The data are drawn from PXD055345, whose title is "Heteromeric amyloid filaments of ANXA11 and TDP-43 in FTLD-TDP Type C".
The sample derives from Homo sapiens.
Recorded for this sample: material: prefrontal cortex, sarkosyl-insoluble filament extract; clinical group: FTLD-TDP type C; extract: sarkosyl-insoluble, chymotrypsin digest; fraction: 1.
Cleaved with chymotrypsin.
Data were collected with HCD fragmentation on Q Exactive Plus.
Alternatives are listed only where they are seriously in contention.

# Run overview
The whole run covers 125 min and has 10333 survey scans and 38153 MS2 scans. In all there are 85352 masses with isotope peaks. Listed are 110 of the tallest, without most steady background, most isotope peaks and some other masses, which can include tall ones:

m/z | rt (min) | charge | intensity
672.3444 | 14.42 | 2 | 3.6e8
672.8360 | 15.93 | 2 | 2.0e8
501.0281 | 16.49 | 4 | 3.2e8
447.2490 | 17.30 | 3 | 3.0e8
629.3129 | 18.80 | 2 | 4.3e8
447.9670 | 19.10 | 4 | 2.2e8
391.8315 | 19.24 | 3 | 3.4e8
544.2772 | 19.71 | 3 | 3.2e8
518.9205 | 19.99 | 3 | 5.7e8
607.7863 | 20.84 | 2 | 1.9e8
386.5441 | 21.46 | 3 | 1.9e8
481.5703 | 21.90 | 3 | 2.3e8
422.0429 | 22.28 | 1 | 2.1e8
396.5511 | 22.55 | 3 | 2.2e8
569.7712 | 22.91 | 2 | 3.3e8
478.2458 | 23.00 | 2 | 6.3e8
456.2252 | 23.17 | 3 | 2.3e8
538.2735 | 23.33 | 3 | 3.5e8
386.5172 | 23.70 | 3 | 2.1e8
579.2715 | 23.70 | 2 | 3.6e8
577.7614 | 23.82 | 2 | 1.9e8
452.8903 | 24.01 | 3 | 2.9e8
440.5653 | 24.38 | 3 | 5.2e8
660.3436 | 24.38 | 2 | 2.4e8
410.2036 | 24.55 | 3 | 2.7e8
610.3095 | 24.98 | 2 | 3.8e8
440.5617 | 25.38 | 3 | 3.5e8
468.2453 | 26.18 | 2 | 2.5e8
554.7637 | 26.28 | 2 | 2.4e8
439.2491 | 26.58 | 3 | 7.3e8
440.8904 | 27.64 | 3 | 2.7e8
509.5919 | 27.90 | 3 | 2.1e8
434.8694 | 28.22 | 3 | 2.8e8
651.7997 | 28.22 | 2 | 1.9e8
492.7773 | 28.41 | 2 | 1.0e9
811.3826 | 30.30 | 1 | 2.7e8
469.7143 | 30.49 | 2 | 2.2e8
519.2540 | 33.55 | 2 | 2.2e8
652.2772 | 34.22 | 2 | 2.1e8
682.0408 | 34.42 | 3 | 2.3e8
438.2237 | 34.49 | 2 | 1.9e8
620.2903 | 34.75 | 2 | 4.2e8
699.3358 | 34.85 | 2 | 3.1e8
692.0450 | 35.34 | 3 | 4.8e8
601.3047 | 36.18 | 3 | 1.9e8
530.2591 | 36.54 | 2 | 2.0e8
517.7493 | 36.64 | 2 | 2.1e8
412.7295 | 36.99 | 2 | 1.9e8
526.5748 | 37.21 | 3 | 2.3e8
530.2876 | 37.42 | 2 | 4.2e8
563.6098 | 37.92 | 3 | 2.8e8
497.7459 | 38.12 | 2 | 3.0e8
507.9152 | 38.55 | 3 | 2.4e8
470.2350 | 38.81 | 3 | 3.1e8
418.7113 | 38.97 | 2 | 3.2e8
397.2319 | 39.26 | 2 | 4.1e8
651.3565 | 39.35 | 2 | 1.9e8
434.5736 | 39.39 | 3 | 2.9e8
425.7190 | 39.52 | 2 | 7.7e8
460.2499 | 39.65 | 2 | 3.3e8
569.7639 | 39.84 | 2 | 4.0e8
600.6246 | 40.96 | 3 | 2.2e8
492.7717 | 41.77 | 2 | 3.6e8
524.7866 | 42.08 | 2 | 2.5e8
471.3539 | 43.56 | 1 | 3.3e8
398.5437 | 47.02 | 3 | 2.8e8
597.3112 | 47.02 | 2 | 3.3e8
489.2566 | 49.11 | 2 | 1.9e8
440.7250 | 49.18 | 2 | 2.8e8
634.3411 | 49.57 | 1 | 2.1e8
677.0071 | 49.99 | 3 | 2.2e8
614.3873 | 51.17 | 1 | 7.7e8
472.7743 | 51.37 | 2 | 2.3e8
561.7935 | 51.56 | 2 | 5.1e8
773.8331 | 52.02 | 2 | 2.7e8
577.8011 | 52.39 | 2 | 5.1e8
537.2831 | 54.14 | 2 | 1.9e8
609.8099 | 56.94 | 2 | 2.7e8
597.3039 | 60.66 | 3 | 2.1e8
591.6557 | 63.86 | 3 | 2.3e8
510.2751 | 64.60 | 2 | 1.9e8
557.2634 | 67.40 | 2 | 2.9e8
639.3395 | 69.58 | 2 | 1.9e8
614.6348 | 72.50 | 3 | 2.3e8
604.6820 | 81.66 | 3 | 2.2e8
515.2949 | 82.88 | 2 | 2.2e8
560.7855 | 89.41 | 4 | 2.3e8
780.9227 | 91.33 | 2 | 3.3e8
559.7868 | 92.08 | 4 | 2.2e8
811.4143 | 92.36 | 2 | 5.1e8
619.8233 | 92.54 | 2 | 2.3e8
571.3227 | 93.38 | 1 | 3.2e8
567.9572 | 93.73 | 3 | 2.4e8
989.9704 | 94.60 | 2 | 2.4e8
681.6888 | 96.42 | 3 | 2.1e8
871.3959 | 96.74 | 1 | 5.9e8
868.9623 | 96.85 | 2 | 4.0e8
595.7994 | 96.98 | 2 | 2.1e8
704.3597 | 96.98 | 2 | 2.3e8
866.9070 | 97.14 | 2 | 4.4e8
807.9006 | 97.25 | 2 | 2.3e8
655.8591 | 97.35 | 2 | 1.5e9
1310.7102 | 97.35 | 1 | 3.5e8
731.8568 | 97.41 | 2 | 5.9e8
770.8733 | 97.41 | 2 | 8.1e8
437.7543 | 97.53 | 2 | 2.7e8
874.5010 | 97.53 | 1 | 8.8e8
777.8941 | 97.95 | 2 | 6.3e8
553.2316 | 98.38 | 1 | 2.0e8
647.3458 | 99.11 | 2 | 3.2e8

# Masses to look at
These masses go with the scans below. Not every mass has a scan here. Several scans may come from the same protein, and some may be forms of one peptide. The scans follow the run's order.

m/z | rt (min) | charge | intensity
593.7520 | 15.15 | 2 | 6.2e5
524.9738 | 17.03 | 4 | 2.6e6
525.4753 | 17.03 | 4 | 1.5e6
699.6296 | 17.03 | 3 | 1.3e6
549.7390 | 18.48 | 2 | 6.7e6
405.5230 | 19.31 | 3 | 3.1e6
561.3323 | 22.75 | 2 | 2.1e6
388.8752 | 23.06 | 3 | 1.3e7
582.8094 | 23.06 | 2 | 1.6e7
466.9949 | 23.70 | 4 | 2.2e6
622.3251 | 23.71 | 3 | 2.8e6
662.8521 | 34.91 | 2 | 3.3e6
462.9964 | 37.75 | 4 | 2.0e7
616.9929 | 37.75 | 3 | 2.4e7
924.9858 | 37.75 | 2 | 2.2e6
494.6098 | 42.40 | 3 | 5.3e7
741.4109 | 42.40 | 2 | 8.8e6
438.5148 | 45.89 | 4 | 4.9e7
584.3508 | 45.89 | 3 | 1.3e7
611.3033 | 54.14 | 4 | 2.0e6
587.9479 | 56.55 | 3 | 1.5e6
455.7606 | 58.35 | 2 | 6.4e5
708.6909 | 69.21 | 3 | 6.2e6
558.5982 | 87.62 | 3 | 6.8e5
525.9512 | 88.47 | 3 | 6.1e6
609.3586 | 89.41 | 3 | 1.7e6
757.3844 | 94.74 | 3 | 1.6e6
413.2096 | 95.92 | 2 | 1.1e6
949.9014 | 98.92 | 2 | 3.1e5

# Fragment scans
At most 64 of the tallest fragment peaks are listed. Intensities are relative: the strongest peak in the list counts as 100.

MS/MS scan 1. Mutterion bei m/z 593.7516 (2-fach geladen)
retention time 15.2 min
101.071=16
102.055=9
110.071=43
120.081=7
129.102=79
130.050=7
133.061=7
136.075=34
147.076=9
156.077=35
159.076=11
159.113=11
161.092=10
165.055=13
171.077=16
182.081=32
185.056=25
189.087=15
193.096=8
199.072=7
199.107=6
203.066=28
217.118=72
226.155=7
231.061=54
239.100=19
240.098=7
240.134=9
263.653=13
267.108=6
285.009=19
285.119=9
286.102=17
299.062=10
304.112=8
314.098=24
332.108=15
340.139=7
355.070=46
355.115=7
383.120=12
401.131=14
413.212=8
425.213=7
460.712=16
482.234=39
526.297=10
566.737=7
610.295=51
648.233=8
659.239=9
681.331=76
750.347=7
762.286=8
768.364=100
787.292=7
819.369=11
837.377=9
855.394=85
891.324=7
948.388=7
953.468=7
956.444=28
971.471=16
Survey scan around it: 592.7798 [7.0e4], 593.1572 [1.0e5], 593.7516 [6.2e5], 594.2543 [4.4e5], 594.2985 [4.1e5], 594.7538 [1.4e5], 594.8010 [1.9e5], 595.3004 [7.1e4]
Assigned peaks:
mz,ion
182.081,y1
239.100,y2
482.234,y4
610.295,y5
681.331,y6
768.364,y7
855.394,y8
956.444,y9
231.061,b2
332.108,b3
750.347,y7-H2O
837.377,y8-H2O
314.098,b3-H2O
401.131,b4-H2O
203.066,a2
304.112,a3
159.076,internal-SA
161.092,internal-TS-CO
171.077,internal-TS-H2O
189.087,internal-TS
101.071,Imm-Q
136.075,Imm-Y
Best match: DDTSSAQSRGY
Est. probability: 99%
From: Protein YIF1B (YIF1B, Q5BJH7)

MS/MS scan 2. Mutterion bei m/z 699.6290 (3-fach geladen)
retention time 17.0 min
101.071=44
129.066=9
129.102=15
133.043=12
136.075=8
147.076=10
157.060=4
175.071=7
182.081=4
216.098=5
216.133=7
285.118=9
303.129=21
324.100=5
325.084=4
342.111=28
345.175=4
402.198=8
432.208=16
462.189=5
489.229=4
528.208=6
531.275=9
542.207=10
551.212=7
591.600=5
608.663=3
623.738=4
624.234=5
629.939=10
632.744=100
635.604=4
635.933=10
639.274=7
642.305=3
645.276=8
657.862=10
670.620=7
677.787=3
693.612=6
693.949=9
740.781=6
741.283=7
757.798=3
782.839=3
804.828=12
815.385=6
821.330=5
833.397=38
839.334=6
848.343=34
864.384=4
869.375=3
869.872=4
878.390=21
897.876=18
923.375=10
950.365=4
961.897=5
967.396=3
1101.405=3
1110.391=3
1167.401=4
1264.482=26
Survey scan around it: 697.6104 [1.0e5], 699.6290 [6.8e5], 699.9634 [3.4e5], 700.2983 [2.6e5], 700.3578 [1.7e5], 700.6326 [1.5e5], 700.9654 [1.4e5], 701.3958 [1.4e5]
Assigned peaks:
mz,ion
182.081,y1
342.111,y2
821.330,y6
950.365,y7
1264.482,y10
632.744,y10 2+
740.781,y12 2+
804.828,y13 2+
848.343,y14 2+
897.876,y15 2+
961.897,y16 2+
670.620,y17 3+
175.071,b2
303.129,b3
402.198,b4
489.229,b5
833.397,b8
878.390,b16 2+
324.100,y2-H2O
623.738,y10-H2O 2+
624.234,y10-NH3 2+
839.334,y14-H2O 2+
157.060,b2-H2O
285.118,b3-H2O
815.385,b8-H2O
869.375,b16-H2O 2+
869.872,b16-NH3 2+
147.076,a2
693.949,precursor-NH3 3+
216.098,internal-SQ
216.133,internal-SK
345.175,internal-KTD
432.208,internal-SKTD
101.071,Imm-Q
133.043,Imm-C(cam)
136.075,Imm-Y
741.283,y12 2+ isotope
Best match: SSQVSKTDPGC[Carbamidomethyl]EERGHC[Carbamidomethyl]Y
Est. probability: 99%
From: GTPase IMAP family member 1 (GIMAP1, Q8WWP7)

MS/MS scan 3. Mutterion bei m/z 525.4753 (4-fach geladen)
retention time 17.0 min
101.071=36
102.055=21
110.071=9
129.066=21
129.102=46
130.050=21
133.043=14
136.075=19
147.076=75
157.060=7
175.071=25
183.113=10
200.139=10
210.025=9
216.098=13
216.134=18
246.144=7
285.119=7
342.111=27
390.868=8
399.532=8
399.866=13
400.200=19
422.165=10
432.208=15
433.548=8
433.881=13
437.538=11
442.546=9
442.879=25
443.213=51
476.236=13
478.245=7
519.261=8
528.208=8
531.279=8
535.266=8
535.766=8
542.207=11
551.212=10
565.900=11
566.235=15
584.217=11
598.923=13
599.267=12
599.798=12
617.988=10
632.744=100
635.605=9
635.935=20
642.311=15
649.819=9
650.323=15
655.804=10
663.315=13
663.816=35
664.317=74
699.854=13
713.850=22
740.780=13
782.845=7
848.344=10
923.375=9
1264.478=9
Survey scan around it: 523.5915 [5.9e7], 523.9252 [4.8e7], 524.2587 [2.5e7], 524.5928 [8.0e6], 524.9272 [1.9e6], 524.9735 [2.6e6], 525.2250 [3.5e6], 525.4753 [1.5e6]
Assigned peaks:
mz,ion
342.111,y2
584.217,y9 2+
1264.478,y10
632.744,y10 2+
422.165,y10 3+
740.780,y12 2+
848.344,y14 2+
565.900,y14 3+
598.923,y15 3+
175.071,b2
157.060,b2-H2O
285.119,b3-H2O
147.076,a2
432.208,internal-SKTD
101.071,Imm-Q
102.055,Imm-E
110.071,Imm-H
133.043,Imm-C(cam)
136.075,Imm-Y
566.235,y14 3+ isotope
Best match: SSQVSKTDPGC[Carbamidomethyl]EERGHC[Carbamidomethyl]Y isolated at M+2
Est. probability: 90%
From: GTPase IMAP family member 1 (GIMAP1, Q8WWP7)

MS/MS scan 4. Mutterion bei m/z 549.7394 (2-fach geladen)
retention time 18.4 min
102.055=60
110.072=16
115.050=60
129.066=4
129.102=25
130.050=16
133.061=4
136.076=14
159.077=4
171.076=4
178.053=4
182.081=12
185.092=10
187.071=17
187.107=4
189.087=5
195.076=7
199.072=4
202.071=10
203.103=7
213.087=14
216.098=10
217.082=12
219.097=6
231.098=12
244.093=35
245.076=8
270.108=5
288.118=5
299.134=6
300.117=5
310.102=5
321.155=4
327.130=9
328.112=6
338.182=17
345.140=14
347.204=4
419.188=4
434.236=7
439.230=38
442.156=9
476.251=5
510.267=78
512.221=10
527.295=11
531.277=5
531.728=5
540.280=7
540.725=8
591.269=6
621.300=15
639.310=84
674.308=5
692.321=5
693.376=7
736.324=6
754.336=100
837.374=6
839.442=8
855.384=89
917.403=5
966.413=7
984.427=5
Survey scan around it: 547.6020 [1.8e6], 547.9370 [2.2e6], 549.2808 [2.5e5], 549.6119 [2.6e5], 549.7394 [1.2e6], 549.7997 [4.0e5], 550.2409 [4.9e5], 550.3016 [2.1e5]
Assigned peaks:
mz,ion
182.081,y1
338.182,y2
439.230,y3
510.267,y4
639.310,y5
754.336,y6
855.384,y7
984.427,y8
115.050,b2
244.093,b3
345.140,b4
917.403,b9
321.155,y2-NH3
621.300,y5-H2O
736.324,y6-H2O
837.374,y7-H2O
419.188,y7-H2O 2+
966.413,y8-H2O
512.221,y9-H2O 2+
327.130,b4-H2O
442.156,b5-H2O
216.098,a3
159.077,internal-GE-CO
187.071,internal-GE
189.087,internal-TD-CO
199.072,internal-TD-H2O
203.103,internal-ET-CO
213.087,internal-ET-H2O
217.082,internal-TD
231.098,internal-ET
245.076,internal-DE
270.108,internal-GET-H2O
288.118,internal-GET
102.055,Imm-E
136.076,Imm-Y
Best match: GGETDEATRY
Est. probability: 99%
From: Aldehyde dehydrogenase family 3 member A2 (ALDH3A2, P51648)

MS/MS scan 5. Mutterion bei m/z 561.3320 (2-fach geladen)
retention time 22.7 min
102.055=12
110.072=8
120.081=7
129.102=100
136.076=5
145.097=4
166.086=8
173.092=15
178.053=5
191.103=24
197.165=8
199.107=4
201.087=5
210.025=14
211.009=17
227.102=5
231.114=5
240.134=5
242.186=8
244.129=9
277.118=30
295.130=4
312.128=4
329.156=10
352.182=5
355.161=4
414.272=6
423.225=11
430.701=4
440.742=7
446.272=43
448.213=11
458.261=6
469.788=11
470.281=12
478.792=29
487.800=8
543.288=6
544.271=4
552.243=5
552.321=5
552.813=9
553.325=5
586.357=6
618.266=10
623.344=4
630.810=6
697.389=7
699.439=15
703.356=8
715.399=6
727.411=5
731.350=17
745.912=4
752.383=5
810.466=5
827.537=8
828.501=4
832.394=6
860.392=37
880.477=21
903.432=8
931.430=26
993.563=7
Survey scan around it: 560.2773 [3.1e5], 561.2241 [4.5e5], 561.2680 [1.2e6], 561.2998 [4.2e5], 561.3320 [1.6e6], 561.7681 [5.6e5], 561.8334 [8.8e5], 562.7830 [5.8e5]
Assigned peaks:
mz,ion
166.086,y1
295.130,y2
423.225,y3
623.344,y5
752.383,y6
880.477,y7
440.742,y7 2+
993.563,y8
242.186,b2
699.439,b6
827.537,b7
414.272,b7 2+
478.792,b8 2+
277.118,y2-H2O
469.788,b8-H2O 2+
470.281,b8-NH3 2+
552.321,precursor-H2O 2+
552.813,precursor-NH3 2+
458.261,internal-KETV
102.055,Imm-E
120.081,Imm-F
Best match: KIKETVKEF
Est. probability: 99%
From: Aldehyde dehydrogenase family 3 member A2 (ALDH3A2, P51648)

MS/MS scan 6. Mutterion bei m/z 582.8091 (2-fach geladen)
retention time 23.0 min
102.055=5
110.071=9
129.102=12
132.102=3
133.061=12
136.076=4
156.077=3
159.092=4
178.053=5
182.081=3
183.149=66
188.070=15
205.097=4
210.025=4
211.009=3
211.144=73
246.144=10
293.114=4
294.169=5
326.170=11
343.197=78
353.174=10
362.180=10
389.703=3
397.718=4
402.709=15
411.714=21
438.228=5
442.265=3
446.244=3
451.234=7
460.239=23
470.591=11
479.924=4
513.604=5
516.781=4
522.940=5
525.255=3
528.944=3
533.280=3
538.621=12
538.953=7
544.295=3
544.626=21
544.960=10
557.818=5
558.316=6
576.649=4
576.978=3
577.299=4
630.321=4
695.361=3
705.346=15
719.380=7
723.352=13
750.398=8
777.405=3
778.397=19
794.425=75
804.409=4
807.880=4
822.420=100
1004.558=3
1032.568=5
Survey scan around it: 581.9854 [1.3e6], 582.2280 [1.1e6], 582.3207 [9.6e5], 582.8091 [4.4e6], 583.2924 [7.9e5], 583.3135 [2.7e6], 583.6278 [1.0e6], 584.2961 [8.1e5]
Assigned peaks:
mz,ion
133.061,y1
246.144,y2
343.197,y3
442.265,y4
294.169,b2
525.255,b5
723.352,b7
362.180,b7 2+
822.420,b8
411.714,b8 2+
460.239,b9 2+
516.781,b10 2+
326.170,y3-NH3
705.346,b7-H2O
353.174,b7-H2O 2+
804.409,b8-H2O
402.709,b8-H2O 2+
451.234,b9-H2O 2+
695.361,a7
794.425,a8
183.149,internal-PI-CO
211.144,internal-PI
110.071,Imm-H
Best match: HRSGSPTVPIN
Est. probability: 99%
From: Isoform Delta 12 of Calcium/calmodulin-dependent protein kinase type II subunit delta (CAMK2D, Q13557-12)

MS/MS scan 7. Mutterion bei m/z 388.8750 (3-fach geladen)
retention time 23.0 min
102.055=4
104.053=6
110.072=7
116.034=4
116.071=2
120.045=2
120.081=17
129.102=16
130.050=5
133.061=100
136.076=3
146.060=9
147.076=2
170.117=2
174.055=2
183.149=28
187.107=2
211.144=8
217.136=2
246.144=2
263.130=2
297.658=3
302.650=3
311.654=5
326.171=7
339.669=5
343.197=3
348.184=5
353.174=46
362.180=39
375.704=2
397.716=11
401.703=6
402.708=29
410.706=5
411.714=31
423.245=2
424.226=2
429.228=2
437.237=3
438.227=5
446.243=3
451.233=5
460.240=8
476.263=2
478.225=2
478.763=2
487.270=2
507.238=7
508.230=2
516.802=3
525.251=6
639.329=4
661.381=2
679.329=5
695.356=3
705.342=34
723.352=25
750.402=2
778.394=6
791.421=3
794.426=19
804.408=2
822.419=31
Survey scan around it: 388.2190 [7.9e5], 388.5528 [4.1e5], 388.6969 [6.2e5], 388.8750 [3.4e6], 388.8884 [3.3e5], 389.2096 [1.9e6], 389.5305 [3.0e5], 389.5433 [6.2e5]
The same neutral mass as scan 6, in a different charge state and at about the same time. Shared peaks include that scan's b7, b7 2+, b8, b8 2+, b9 2+, y1, y2 and y3.
Assigned peaks:
mz,ion
133.061,y1
246.144,y2
343.197,y3
525.251,b5
263.130,b5 2+
311.654,b6 2+
723.352,b7
362.180,b7 2+
822.419,b8
411.714,b8 2+
460.240,b9 2+
116.034,y1-NH3
326.171,y3-NH3
507.238,b5-H2O
508.230,b5-NH3
302.650,b6-H2O 2+
705.342,b7-H2O
353.174,b7-H2O 2+
804.408,b8-H2O
402.708,b8-H2O 2+
451.233,b9-H2O 2+
695.356,a7
794.426,a8
183.149,internal-PI-CO
211.144,internal-PI
110.072,Imm-H
Best match: HRSGSPTVPIN
Est. probability: 99%
From: Isoform Delta 12 of Calcium/calmodulin-dependent protein kinase type II subunit delta (CAMK2D, Q13557-12)

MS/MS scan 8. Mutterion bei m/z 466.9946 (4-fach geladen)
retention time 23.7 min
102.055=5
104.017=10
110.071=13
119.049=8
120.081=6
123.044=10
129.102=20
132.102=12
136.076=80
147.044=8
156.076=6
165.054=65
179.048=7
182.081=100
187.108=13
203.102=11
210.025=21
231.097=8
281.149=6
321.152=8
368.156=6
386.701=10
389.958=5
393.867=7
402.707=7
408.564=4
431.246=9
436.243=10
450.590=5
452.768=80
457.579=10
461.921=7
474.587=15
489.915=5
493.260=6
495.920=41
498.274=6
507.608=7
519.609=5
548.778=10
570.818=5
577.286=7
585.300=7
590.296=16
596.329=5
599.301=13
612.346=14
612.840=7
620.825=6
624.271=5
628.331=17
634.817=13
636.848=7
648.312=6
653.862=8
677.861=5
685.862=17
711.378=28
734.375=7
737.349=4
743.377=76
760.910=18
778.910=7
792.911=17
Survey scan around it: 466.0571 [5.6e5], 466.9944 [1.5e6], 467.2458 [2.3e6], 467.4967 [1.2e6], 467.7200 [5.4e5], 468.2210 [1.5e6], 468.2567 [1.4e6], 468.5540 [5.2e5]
Assigned peaks:
mz,ion
182.081,y1
281.149,y2
231.097,b2
368.156,b3
612.346,b11 2+
408.564,b11 3+
685.862,b12 2+
457.579,b12 3+
743.377,b13 2+
495.920,b13 3+
792.911,b14 2+
624.271,y5-H2O
734.375,b13-H2O 2+
203.102,a2
102.055,Imm-E
110.071,Imm-H
136.076,Imm-Y
Best match: TEHAKRKTVTAM[Oxidation]DVVY
Est. probability: 90%
From: Histone H4 (H4C1, P62805)

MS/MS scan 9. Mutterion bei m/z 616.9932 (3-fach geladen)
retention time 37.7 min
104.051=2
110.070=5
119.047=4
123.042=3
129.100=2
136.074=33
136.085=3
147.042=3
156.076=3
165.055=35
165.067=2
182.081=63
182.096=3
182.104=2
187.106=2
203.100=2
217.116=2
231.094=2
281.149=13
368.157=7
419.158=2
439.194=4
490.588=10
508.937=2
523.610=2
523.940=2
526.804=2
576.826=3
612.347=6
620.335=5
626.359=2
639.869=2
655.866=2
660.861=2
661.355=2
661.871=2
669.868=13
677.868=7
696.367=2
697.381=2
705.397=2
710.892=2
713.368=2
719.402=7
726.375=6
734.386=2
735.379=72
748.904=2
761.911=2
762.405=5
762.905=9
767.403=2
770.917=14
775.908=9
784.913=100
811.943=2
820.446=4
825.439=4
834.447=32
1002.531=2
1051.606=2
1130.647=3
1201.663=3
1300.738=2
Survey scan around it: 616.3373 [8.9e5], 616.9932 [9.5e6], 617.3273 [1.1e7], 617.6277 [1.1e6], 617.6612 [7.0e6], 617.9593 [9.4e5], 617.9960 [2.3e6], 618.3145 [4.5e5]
Compared with scan 8, this peptide measures about 15.99 Da lighter. Shared peaks include scan 8's b2, b3, b11 2+, y1 and y2. Moved by the same mass, divided by the ion's charge: that scan's b12 2+ to 677.868, b13 2+ to 735.379, b14 2+ to 784.913.
Assigned peaks:
mz,ion
182.081,y1
281.149,y2
231.094,b2
368.157,b3
439.194,b4
1051.606,b9
576.826,b10 2+
612.347,b11 2+
677.868,b12 2+
735.379,b13 2+
784.913,b14 2+
834.447,b15 2+
697.381,y12-NH3 2+
726.375,b13-H2O 2+
775.908,b14-H2O 2+
825.439,b15-H2O 2+
203.100,a2
419.158,internal-TAMD
104.051,Imm-M
110.070,Imm-H
136.074,Imm-Y
Best match: TEHAKRKTVTAMDVVY
Est. probability: 99%
From: Histone H4 (H4C1, P62805)

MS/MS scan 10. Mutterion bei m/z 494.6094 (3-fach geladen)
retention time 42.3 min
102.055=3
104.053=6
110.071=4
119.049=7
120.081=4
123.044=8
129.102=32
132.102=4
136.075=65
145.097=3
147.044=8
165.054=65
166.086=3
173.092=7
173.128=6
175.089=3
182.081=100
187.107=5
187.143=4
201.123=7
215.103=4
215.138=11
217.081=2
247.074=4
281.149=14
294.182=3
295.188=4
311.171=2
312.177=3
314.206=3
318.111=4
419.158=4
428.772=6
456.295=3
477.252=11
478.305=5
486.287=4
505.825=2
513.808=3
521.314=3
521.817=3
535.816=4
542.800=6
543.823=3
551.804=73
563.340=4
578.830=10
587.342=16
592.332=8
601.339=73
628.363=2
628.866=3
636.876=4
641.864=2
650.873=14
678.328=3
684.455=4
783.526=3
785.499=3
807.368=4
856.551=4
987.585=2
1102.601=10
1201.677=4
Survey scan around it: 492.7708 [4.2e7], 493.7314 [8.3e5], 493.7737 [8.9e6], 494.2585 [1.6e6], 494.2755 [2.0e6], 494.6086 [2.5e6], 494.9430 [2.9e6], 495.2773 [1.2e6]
Relative to scan 9, this peptide measures about 367.15 Da lighter. Shared peaks include that scan's y1 and y2. Shifted by that mass, divided by the ion's charge: that scan's b9 to 684.455 (b6 here), b11 2+ to 428.772 (b8 2+ here), b13 2+ to 551.804 (b10 2+ here), b14 2+ to 601.339 (b11 2+ here), b15 2+ to 650.873 (b12 2+ here).
Assigned peaks:
mz,ion
182.081,y1
281.149,y2
684.455,b6
785.499,b7
428.772,b8 2+
987.585,b9
1102.601,b10
551.804,b10 2+
1201.677,b11
601.339,b11 2+
650.873,b12 2+
542.800,b10-H2O 2+
592.332,b11-H2O 2+
641.864,b12-H2O 2+
145.097,internal-TA-CO
173.092,internal-TA
173.128,internal-TV-CO
187.107,internal-DV-CO
201.123,internal-TV
215.103,internal-DV
247.074,internal-MD
318.111,internal-AMD
419.158,internal-TAMD
104.053,Imm-M
136.075,Imm-Y
Best match: AKRKTVTAMDVVY
Est. probability: 99%
From: Histone H4 (H4C1, P62805)

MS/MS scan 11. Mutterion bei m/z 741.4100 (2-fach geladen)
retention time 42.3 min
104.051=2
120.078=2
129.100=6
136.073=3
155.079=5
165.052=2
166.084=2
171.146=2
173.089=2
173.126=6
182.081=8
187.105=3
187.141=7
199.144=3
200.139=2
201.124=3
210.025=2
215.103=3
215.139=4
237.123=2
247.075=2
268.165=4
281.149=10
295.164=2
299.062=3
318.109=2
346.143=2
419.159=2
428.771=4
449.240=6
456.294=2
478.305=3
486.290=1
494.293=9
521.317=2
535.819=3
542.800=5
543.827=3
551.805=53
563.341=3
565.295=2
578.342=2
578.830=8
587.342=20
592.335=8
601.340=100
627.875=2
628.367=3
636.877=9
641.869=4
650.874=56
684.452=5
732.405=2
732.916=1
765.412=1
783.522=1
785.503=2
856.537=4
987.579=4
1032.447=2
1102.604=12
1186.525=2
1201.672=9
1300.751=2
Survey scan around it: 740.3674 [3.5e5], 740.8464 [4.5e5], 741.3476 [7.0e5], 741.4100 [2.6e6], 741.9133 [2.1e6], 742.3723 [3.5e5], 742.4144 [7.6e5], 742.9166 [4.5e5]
Same neutral mass as scan 10, in a different charge state and at about the same time. Shared peaks include scan 10's b9, b10, b10 2+, b11, b11 2+, b12 2+, y1 and y2.
Assigned peaks:
mz,ion
182.081,y1
281.149,y2
200.139,b2
684.452,b6
785.503,b7
856.537,b8
428.771,b8 2+
987.579,b9
494.293,b9 2+
1102.604,b10
551.805,b10 2+
1201.672,b11
601.340,b11 2+
1300.751,b12
650.874,b12 2+
542.800,b10-H2O 2+
592.335,b11-H2O 2+
641.869,b12-H2O 2+
732.405,precursor-H2O 2+
199.144,internal-VV
201.124,internal-TV
215.103,internal-DV
247.075,internal-MD
346.143,internal-MDV
419.159,internal-TAMD
104.051,Imm-M
Best match: AKRKTVTAMDVVY
Est. probability: 99%
From: Histone H4 (H4C1, P62805)

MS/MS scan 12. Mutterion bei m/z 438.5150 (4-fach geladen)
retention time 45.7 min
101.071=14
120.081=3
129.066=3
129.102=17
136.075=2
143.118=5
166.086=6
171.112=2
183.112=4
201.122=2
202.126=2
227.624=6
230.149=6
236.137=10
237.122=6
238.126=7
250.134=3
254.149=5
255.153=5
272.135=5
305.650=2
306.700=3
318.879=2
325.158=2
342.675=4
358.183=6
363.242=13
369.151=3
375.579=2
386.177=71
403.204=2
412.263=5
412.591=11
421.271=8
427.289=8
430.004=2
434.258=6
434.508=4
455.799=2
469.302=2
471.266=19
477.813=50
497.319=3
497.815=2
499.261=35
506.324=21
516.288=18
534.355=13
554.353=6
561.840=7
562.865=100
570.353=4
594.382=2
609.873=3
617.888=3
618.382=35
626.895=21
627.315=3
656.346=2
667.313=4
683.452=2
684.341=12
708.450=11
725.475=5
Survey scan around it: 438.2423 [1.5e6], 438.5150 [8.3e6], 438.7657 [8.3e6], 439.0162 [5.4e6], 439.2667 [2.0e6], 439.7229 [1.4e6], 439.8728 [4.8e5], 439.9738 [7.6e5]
Assigned peaks:
mz,ion
725.475,y6
363.242,y6 2+
427.289,y7 2+
477.813,y8 2+
318.879,y8 3+
534.355,y9 2+
562.865,y10 2+
375.579,y10 3+
626.895,y11 2+
272.135,b2
386.177,b3
499.261,b4
250.134,b4 2+
627.315,b5
684.341,b6
342.675,b6 2+
708.450,y6-NH3
469.302,y8-NH3 2+
554.353,y10-NH3 2+
617.888,y11-H2O 2+
618.382,y11-NH3 2+
369.151,b3-NH3
305.650,b5-NH3 2+
667.313,b6-NH3
358.183,a3
471.266,a4
656.346,a6
434.258,precursor-NH3 4+
143.118,internal-GI-CO
171.112,internal-GI
230.149,internal-TK
594.382,internal-PAIRR
101.071,Imm-Q
434.508,precursor-NH3 4+ isotope
Best match: RDNIQGITKPAIRRL
Est. probability: 99%
From: Histone H4 (H4C1, P62805)

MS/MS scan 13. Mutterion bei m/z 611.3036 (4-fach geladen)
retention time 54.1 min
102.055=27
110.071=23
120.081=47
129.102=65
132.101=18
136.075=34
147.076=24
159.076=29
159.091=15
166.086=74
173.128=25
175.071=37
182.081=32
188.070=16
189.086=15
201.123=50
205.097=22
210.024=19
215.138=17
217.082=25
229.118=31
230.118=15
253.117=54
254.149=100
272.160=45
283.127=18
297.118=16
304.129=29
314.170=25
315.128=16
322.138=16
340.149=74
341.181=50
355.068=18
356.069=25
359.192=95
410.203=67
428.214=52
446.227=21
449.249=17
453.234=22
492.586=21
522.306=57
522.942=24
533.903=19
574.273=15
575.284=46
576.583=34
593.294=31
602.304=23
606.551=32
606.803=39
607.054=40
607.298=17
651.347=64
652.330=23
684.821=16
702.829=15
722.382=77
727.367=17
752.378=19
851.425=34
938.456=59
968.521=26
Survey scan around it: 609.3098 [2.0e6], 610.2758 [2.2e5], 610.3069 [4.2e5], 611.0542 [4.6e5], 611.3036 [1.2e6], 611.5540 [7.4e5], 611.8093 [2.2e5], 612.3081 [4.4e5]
Assigned peaks:
mz,ion
166.086,y1
522.306,y4
651.347,y5
722.382,y6
851.425,y7
938.456,y8
217.082,b2
752.378,b13 2+
102.055,a1
189.086,a2
606.551,precursor-H2O 4+
120.081,Imm-F
606.803,precursor-H2O 4+ isotope
607.054,precursor-H2O 4+ 2nd isotope
Best match: ESRKESSQENKTVSEAESRIF isolated at M+1
Est. probability: 90%
From: Golgi apparatus membrane protein TVP23 homolog B (TVP23B, Q9NYZ1) (or a close relative)

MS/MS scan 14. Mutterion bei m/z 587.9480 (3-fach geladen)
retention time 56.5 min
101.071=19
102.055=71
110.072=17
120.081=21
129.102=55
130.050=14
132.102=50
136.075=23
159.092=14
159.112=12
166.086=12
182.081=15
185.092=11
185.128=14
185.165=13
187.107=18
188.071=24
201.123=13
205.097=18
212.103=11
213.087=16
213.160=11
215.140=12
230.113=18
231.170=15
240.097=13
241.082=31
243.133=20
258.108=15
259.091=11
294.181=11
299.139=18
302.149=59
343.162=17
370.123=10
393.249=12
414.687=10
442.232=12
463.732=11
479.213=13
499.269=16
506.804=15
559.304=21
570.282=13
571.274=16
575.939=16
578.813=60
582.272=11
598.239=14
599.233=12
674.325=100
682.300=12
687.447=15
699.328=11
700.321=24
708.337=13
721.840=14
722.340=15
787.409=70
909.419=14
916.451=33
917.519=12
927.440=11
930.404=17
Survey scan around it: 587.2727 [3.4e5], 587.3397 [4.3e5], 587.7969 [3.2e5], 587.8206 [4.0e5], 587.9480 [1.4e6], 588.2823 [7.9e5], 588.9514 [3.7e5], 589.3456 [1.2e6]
Assigned peaks:
mz,ion
205.097,y1
302.149,y2
559.304,y4
674.325,y5
787.409,y6
916.451,y7
230.113,b2
212.103,b2-H2O
213.087,b2-NH3
442.232,b4-NH3
570.282,b5-H2O
571.274,b5-NH3
699.328,b6-H2O
700.321,b6-NH3
414.687,b7-H2O 2+
479.213,b8-H2O 2+
721.840,b12-H2O 2+
722.340,b12-NH3 2+
101.071,a1
582.272,precursor-NH3 3+
102.055,Imm-E
159.092,Imm-W
Best match: QTKTEEEEIDRTPW
Est. probability: 99%
From: Splicing factor 3B subunit 2 (SF3B2, Q13435)

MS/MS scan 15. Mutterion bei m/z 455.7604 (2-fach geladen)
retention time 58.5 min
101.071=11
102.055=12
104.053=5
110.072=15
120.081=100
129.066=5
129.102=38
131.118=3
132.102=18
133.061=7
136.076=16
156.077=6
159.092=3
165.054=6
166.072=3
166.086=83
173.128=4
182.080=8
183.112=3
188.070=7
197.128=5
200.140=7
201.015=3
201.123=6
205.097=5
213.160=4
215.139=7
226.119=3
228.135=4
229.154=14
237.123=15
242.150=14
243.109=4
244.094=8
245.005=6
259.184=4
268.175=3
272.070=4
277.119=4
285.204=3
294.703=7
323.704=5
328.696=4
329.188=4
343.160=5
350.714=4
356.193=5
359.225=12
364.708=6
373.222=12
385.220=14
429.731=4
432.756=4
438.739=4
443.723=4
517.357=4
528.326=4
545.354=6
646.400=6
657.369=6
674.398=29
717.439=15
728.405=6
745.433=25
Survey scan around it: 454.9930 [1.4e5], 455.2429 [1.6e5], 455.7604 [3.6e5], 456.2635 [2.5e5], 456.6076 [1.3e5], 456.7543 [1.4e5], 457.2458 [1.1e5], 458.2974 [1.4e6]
Assigned peaks:
mz,ion
166.086,y1
237.123,y2
285.204,b2
545.354,b4
674.398,b5
745.433,b6
373.222,b6 2+
268.175,b2-NH3
528.326,b4-NH3
657.369,b5-NH3
328.696,b5-H2O 2+
329.188,b5-NH3 2+
728.405,b6-NH3
364.708,b6-NH3 2+
517.357,a4
646.400,a5
717.439,a6
277.119,internal-FE
102.055,Imm-E
120.081,Imm-F
Best match: KRIFEAF
Est. probability: 55%
From: Splicing factor 3B subunit 2 (SF3B2, Q13435), if the peptide is right

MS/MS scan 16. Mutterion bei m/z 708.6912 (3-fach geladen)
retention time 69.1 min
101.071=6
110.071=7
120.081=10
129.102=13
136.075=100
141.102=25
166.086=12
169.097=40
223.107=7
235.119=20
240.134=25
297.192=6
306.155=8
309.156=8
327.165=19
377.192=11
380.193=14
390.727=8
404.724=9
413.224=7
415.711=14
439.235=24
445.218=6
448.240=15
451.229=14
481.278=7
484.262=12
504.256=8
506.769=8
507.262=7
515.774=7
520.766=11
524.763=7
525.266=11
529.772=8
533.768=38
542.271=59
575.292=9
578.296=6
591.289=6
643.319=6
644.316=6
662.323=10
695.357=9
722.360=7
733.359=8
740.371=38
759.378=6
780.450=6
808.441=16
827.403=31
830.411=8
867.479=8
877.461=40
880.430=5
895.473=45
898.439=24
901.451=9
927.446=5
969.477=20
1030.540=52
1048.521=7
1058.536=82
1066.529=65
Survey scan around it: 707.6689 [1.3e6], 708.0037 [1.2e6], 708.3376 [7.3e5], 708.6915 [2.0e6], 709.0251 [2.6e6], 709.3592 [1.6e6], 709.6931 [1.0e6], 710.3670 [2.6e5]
Assigned peaks:
mz,ion
166.086,y1
445.218,y4
542.271,y5
643.319,y6
740.371,y7
827.403,y8
898.439,y9
969.477,y10
1066.529,y11
533.768,y11 2+
413.224,b4
484.262,b5
695.357,b8
808.441,b9
404.724,b9 2+
895.473,b10
448.240,b10 2+
1058.536,b11
529.772,b11 2+
578.296,b12 2+
722.360,y7-H2O
880.430,y9-H2O
1048.521,y11-H2O
524.763,y11-H2O 2+
877.461,b10-H2O
439.235,b10-H2O 2+
520.766,b11-H2O 2+
101.071,a2
780.450,a9
867.479,a10
1030.540,a11
141.102,internal-AP-CO
169.097,internal-AP
235.119,internal-PH
240.134,internal-PAA
306.155,internal-PHA
327.165,internal-PAAS
377.192,internal-PHAA
504.256,internal-PTPHA
525.266,internal-PAASPT
575.292,internal-PTPHAA
110.071,Imm-H
120.081,Imm-F
136.075,Imm-Y
Best match: GAQRAPGGLSYPAASPTPHAAF
Est. probability: 99%
From: Protein YIF1B (YIF1B, Q5BJH7)

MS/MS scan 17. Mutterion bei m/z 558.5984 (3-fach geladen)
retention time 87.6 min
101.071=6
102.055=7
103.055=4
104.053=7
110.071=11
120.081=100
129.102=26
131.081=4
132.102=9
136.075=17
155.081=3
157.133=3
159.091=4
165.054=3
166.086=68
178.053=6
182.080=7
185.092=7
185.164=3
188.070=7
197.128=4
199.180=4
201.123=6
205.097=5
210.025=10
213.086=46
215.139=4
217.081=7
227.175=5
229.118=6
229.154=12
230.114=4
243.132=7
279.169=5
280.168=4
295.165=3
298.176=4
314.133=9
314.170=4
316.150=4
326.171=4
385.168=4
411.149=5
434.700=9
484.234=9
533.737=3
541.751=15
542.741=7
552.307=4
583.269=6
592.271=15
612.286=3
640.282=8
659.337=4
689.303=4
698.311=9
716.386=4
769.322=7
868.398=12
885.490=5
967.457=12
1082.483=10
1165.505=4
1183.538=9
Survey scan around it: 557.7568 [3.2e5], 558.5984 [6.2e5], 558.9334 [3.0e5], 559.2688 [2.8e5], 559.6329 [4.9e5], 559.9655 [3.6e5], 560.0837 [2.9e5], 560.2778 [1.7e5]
Assigned peaks:
mz,ion
166.086,y1
279.169,y2
640.282,b5
769.322,b6
385.168,b6 2+
868.398,b7
434.700,b7 2+
967.457,b8
484.234,b8 2+
1082.483,b9
541.751,b9 2+
1183.538,b10
592.271,b10 2+
698.311,b12 2+
689.303,y6-H2O
583.269,b10-H2O 2+
612.286,a5
185.092,internal-PD-CO
201.123,internal-VE-CO
213.086,internal-PD
217.081,internal-DT
229.118,internal-VE
314.133,internal-DTP
314.170,internal-VVD
316.150,internal-VDT
326.171,internal-PDI
102.055,Imm-E
110.071,Imm-H
120.081,Imm-F
Best match: DKC[Carbamidomethyl]HVEVVDTPDIF
Est. probability: 99%
From: GTPase IMAP family member 1 (GIMAP1, Q8WWP7)

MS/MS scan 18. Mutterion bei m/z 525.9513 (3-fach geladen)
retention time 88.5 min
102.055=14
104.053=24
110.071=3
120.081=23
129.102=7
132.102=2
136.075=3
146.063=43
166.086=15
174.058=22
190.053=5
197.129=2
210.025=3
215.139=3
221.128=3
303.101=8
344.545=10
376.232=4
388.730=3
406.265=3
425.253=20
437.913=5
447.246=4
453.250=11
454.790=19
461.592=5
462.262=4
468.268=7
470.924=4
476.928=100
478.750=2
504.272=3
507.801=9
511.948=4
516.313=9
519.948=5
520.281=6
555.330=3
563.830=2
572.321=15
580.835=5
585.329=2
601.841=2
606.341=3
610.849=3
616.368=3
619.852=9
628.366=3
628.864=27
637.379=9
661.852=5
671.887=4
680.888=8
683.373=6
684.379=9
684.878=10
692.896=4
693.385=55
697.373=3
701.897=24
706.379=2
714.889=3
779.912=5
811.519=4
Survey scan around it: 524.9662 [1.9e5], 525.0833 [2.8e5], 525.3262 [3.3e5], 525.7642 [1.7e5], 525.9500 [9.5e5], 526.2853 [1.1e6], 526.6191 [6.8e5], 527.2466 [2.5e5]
Assigned peaks:
mz,ion
166.086,y1
388.730,y6 2+
516.313,y8 2+
580.835,y9 2+
637.379,y10 2+
425.253,y10 3+
701.897,y11 2+
468.268,y11 3+
174.058,b1
303.101,b2
478.750,b7 2+
606.341,b9 2+
507.801,y8-NH3 2+
572.321,y9-NH3 2+
628.366,y10-H2O 2+
628.864,y10-NH3 2+
692.896,y11-H2O 2+
693.385,y11-NH3 2+
661.852,b10-NH3 2+
697.373,b11-NH3 2+
146.063,a1
519.948,precursor-H2O 3+
520.281,precursor-NH3 3+
102.055,Imm-E
104.053,Imm-M
120.081,Imm-F
Best match: [Acetyl]-MELEVRRVRQAF
Est. probability: 99%
From: Aldehyde dehydrogenase family 3 member A2 (ALDH3A2, P51648)

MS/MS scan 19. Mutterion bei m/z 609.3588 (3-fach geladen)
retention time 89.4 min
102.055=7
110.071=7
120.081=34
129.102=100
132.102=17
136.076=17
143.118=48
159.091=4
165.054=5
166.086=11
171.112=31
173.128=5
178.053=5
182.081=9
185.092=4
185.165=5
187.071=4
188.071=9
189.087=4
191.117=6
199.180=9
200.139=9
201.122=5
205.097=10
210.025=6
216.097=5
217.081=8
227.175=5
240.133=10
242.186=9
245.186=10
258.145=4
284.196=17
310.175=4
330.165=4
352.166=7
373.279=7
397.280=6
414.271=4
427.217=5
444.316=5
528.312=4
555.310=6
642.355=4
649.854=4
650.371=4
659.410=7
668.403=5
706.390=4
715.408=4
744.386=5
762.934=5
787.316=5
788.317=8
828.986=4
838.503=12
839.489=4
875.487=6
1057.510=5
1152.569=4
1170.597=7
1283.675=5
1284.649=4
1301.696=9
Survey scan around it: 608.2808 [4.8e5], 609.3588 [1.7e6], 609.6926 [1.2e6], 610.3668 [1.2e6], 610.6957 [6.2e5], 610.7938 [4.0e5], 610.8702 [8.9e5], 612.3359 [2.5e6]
Assigned peaks:
mz,ion
132.102,y1
245.186,y2
373.279,y3
444.316,y4
659.410,y6
875.487,y8
1301.696,y12
171.112,b2
284.196,b3
397.280,b4
838.503,b8
227.175,y2-H2O
1283.675,y12-H2O
706.390,y13-H2O 2+
762.934,y14-H2O 2+
143.118,a2
330.165,internal-SEL
414.271,internal-TAKI
427.217,internal-PSEL
102.055,Imm-E
Best match: AVIIKPSELSENTAKIL
Est. probability: 99%
From: Aldehyde dehydrogenase family 3 member A2 (ALDH3A2, P51648)

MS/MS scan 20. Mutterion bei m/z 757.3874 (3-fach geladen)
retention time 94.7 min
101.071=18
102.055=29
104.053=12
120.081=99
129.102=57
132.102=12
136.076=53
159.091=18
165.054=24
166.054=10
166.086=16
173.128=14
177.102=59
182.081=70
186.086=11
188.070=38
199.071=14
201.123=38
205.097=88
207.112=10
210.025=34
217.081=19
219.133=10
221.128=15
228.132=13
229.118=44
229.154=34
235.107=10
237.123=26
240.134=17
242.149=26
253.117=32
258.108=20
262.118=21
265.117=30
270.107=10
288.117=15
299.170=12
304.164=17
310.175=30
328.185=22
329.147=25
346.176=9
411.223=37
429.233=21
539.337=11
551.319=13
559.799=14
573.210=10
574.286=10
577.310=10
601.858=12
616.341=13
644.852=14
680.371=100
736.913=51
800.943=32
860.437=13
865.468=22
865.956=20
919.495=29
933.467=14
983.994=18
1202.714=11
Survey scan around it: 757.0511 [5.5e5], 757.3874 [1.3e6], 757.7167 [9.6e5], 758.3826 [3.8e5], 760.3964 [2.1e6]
Assigned peaks: -
Best match: unknown

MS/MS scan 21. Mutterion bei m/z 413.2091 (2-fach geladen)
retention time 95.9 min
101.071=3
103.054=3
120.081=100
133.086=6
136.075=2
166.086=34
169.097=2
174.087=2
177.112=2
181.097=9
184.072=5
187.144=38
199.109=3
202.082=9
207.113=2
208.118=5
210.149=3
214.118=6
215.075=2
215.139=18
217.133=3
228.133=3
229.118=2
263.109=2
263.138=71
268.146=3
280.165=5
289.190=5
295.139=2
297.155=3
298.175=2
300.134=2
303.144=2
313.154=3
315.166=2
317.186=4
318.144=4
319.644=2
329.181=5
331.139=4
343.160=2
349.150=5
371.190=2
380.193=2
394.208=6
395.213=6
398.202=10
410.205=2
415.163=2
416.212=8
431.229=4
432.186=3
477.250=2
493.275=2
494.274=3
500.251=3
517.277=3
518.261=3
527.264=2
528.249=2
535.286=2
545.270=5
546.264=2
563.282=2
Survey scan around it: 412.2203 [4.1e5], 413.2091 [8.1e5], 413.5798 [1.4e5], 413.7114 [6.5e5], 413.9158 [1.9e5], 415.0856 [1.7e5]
Assigned peaks:
mz,ion
166.086,y1
263.138,y2
410.205,y3
215.139,b2
329.181,b3
416.212,b4
563.282,b5
398.202,b4-H2O
545.270,b5-H2O
187.144,a2
535.286,a5
174.087,internal-NS-CO
184.072,internal-NS-H2O
202.082,internal-NS
228.133,internal-LN
297.155,internal-LNS-H2O
315.166,internal-LNS
331.139,internal-NSF-H2O
349.150,internal-NSF
120.081,Imm-F
Best match: TLNSFPF
Est. probability: 85%
From: Aldehyde dehydrogenase family 3 member A2 (ALDH3A2, P51648)

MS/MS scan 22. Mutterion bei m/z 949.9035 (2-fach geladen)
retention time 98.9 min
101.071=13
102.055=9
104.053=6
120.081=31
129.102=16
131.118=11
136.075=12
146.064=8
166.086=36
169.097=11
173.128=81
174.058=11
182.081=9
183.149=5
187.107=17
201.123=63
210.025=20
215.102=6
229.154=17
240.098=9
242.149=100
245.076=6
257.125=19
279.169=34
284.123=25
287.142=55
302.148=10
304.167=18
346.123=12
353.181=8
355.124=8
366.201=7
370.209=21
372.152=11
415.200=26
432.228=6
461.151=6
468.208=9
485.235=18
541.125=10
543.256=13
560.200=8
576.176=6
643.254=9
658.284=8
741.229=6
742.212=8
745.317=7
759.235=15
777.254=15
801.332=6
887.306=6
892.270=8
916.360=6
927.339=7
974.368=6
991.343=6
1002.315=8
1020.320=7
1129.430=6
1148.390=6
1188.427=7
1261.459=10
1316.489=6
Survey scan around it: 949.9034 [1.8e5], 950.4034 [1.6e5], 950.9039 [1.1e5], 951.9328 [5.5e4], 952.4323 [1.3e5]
Assigned peaks:
mz,ion
166.086,y1
279.169,y2
366.201,y3
174.058,b1
287.142,b2
415.200,b3
543.256,b4
658.284,b5
745.317,b6
146.064,a1
346.123,internal-DTE
370.209,internal-LQQ
372.152,internal-QQD
461.151,internal-DDTE
485.235,internal-LQQD
101.071,Imm-Q
102.055,Imm-E
104.053,Imm-M
120.081,Imm-F
Best match: [Acetyl]-MLQQDSNDDTEDVSLF
Est. probability: 99%
From: Golgi apparatus membrane protein TVP23 homolog B (TVP23B, Q9NYZ1) (or a close relative)

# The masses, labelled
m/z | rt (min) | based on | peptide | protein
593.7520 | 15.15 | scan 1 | DDTSSAQSRGY | YIF1B
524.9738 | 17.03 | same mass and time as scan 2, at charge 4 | SSQVSKTDPGC[Carbamidomethyl]EERGHC[Carbamidomethyl]Y | GIMAP1
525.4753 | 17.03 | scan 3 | SSQVSKTDPGC[Carbamidomethyl]EERGHC[Carbamidomethyl]Y isolated at M+2 | GIMAP1
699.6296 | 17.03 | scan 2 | SSQVSKTDPGC[Carbamidomethyl]EERGHC[Carbamidomethyl]Y | GIMAP1
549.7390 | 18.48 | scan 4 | GGETDEATRY | ALDH3A2
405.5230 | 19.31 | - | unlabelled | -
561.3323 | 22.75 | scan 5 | KIKETVKEF | ALDH3A2
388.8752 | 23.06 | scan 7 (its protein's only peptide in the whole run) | HRSGSPTVPIN | CAMK2D (rests on one peptide)
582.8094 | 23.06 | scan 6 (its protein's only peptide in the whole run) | HRSGSPTVPIN | CAMK2D (rests on one peptide)
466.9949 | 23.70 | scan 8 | TEHAKRKTVTAM[Oxidation]DVVY | H4C1
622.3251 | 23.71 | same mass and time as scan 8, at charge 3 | TEHAKRKTVTAM[Oxidation]DVVY | H4C1
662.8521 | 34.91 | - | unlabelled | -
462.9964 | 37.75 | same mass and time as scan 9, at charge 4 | TEHAKRKTVTAMDVVY | H4C1
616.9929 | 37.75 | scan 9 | TEHAKRKTVTAMDVVY | H4C1
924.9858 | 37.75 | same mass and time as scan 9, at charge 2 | TEHAKRKTVTAMDVVY | H4C1
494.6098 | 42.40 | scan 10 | AKRKTVTAMDVVY | H4C1
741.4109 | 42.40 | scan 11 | AKRKTVTAMDVVY | H4C1
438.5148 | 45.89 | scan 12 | RDNIQGITKPAIRRL | H4C1
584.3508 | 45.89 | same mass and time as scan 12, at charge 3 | RDNIQGITKPAIRRL | H4C1
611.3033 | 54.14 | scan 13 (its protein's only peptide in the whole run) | ESRKESSQENKTVSEAESRIF isolated at M+1 | TVP23B (or a close relative) (rests on one peptide)
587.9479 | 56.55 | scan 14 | QTKTEEEEIDRTPW | SF3B2
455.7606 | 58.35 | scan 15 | KRIFEAF (uncertain) | SF3B2, if the peptide is right
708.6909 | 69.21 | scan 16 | GAQRAPGGLSYPAASPTPHAAF | YIF1B
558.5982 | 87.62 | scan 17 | DKC[Carbamidomethyl]HVEVVDTPDIF | GIMAP1
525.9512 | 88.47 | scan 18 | [Acetyl]-MELEVRRVRQAF | ALDH3A2
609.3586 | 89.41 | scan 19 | AVIIKPSELSENTAKIL | ALDH3A2
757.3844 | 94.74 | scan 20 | unlabelled | -
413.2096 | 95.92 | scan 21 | TLNSFPF | ALDH3A2
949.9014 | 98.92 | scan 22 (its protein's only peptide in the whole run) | [Acetyl]-MLQQDSNDDTEDVSLF | TVP23B (or a close relative) (rests on one peptide)

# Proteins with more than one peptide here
- Scans 1 and 16: 2 peptides of Protein YIF1B (YIF1B, Q5BJH7). These scans cover residues 40-72 of its 314 residues.
- Scans 2, 3 and 17: 2 peptides of GTPase IMAP family member 1 (GIMAP1, Q8WWP7). These scans cover residues 74-105 of its 306 residues.
- Scans 4, 5, 18, 19 and 21: 5 peptides of Aldehyde dehydrogenase family 3 member A2 (ALDH3A2, P51648). These scans cover residues 1-12, 131-147, 260-268, 303-312 and 393-399 of its 485 residues.
- Scans 8, 9, 10, 11 and 12: 3 peptides of Histone H4 (H4C1, P62805). These scans cover residues 24-38 and 74-89 of its 103 residues.
- Scans 13 and 22: 2 peptides of Golgi apparatus membrane protein TVP23 homolog B (TVP23B, Q9NYZ1). These scans cover residues 1-16 and 107-127 of its 205 residues. Each could also come from a close relative.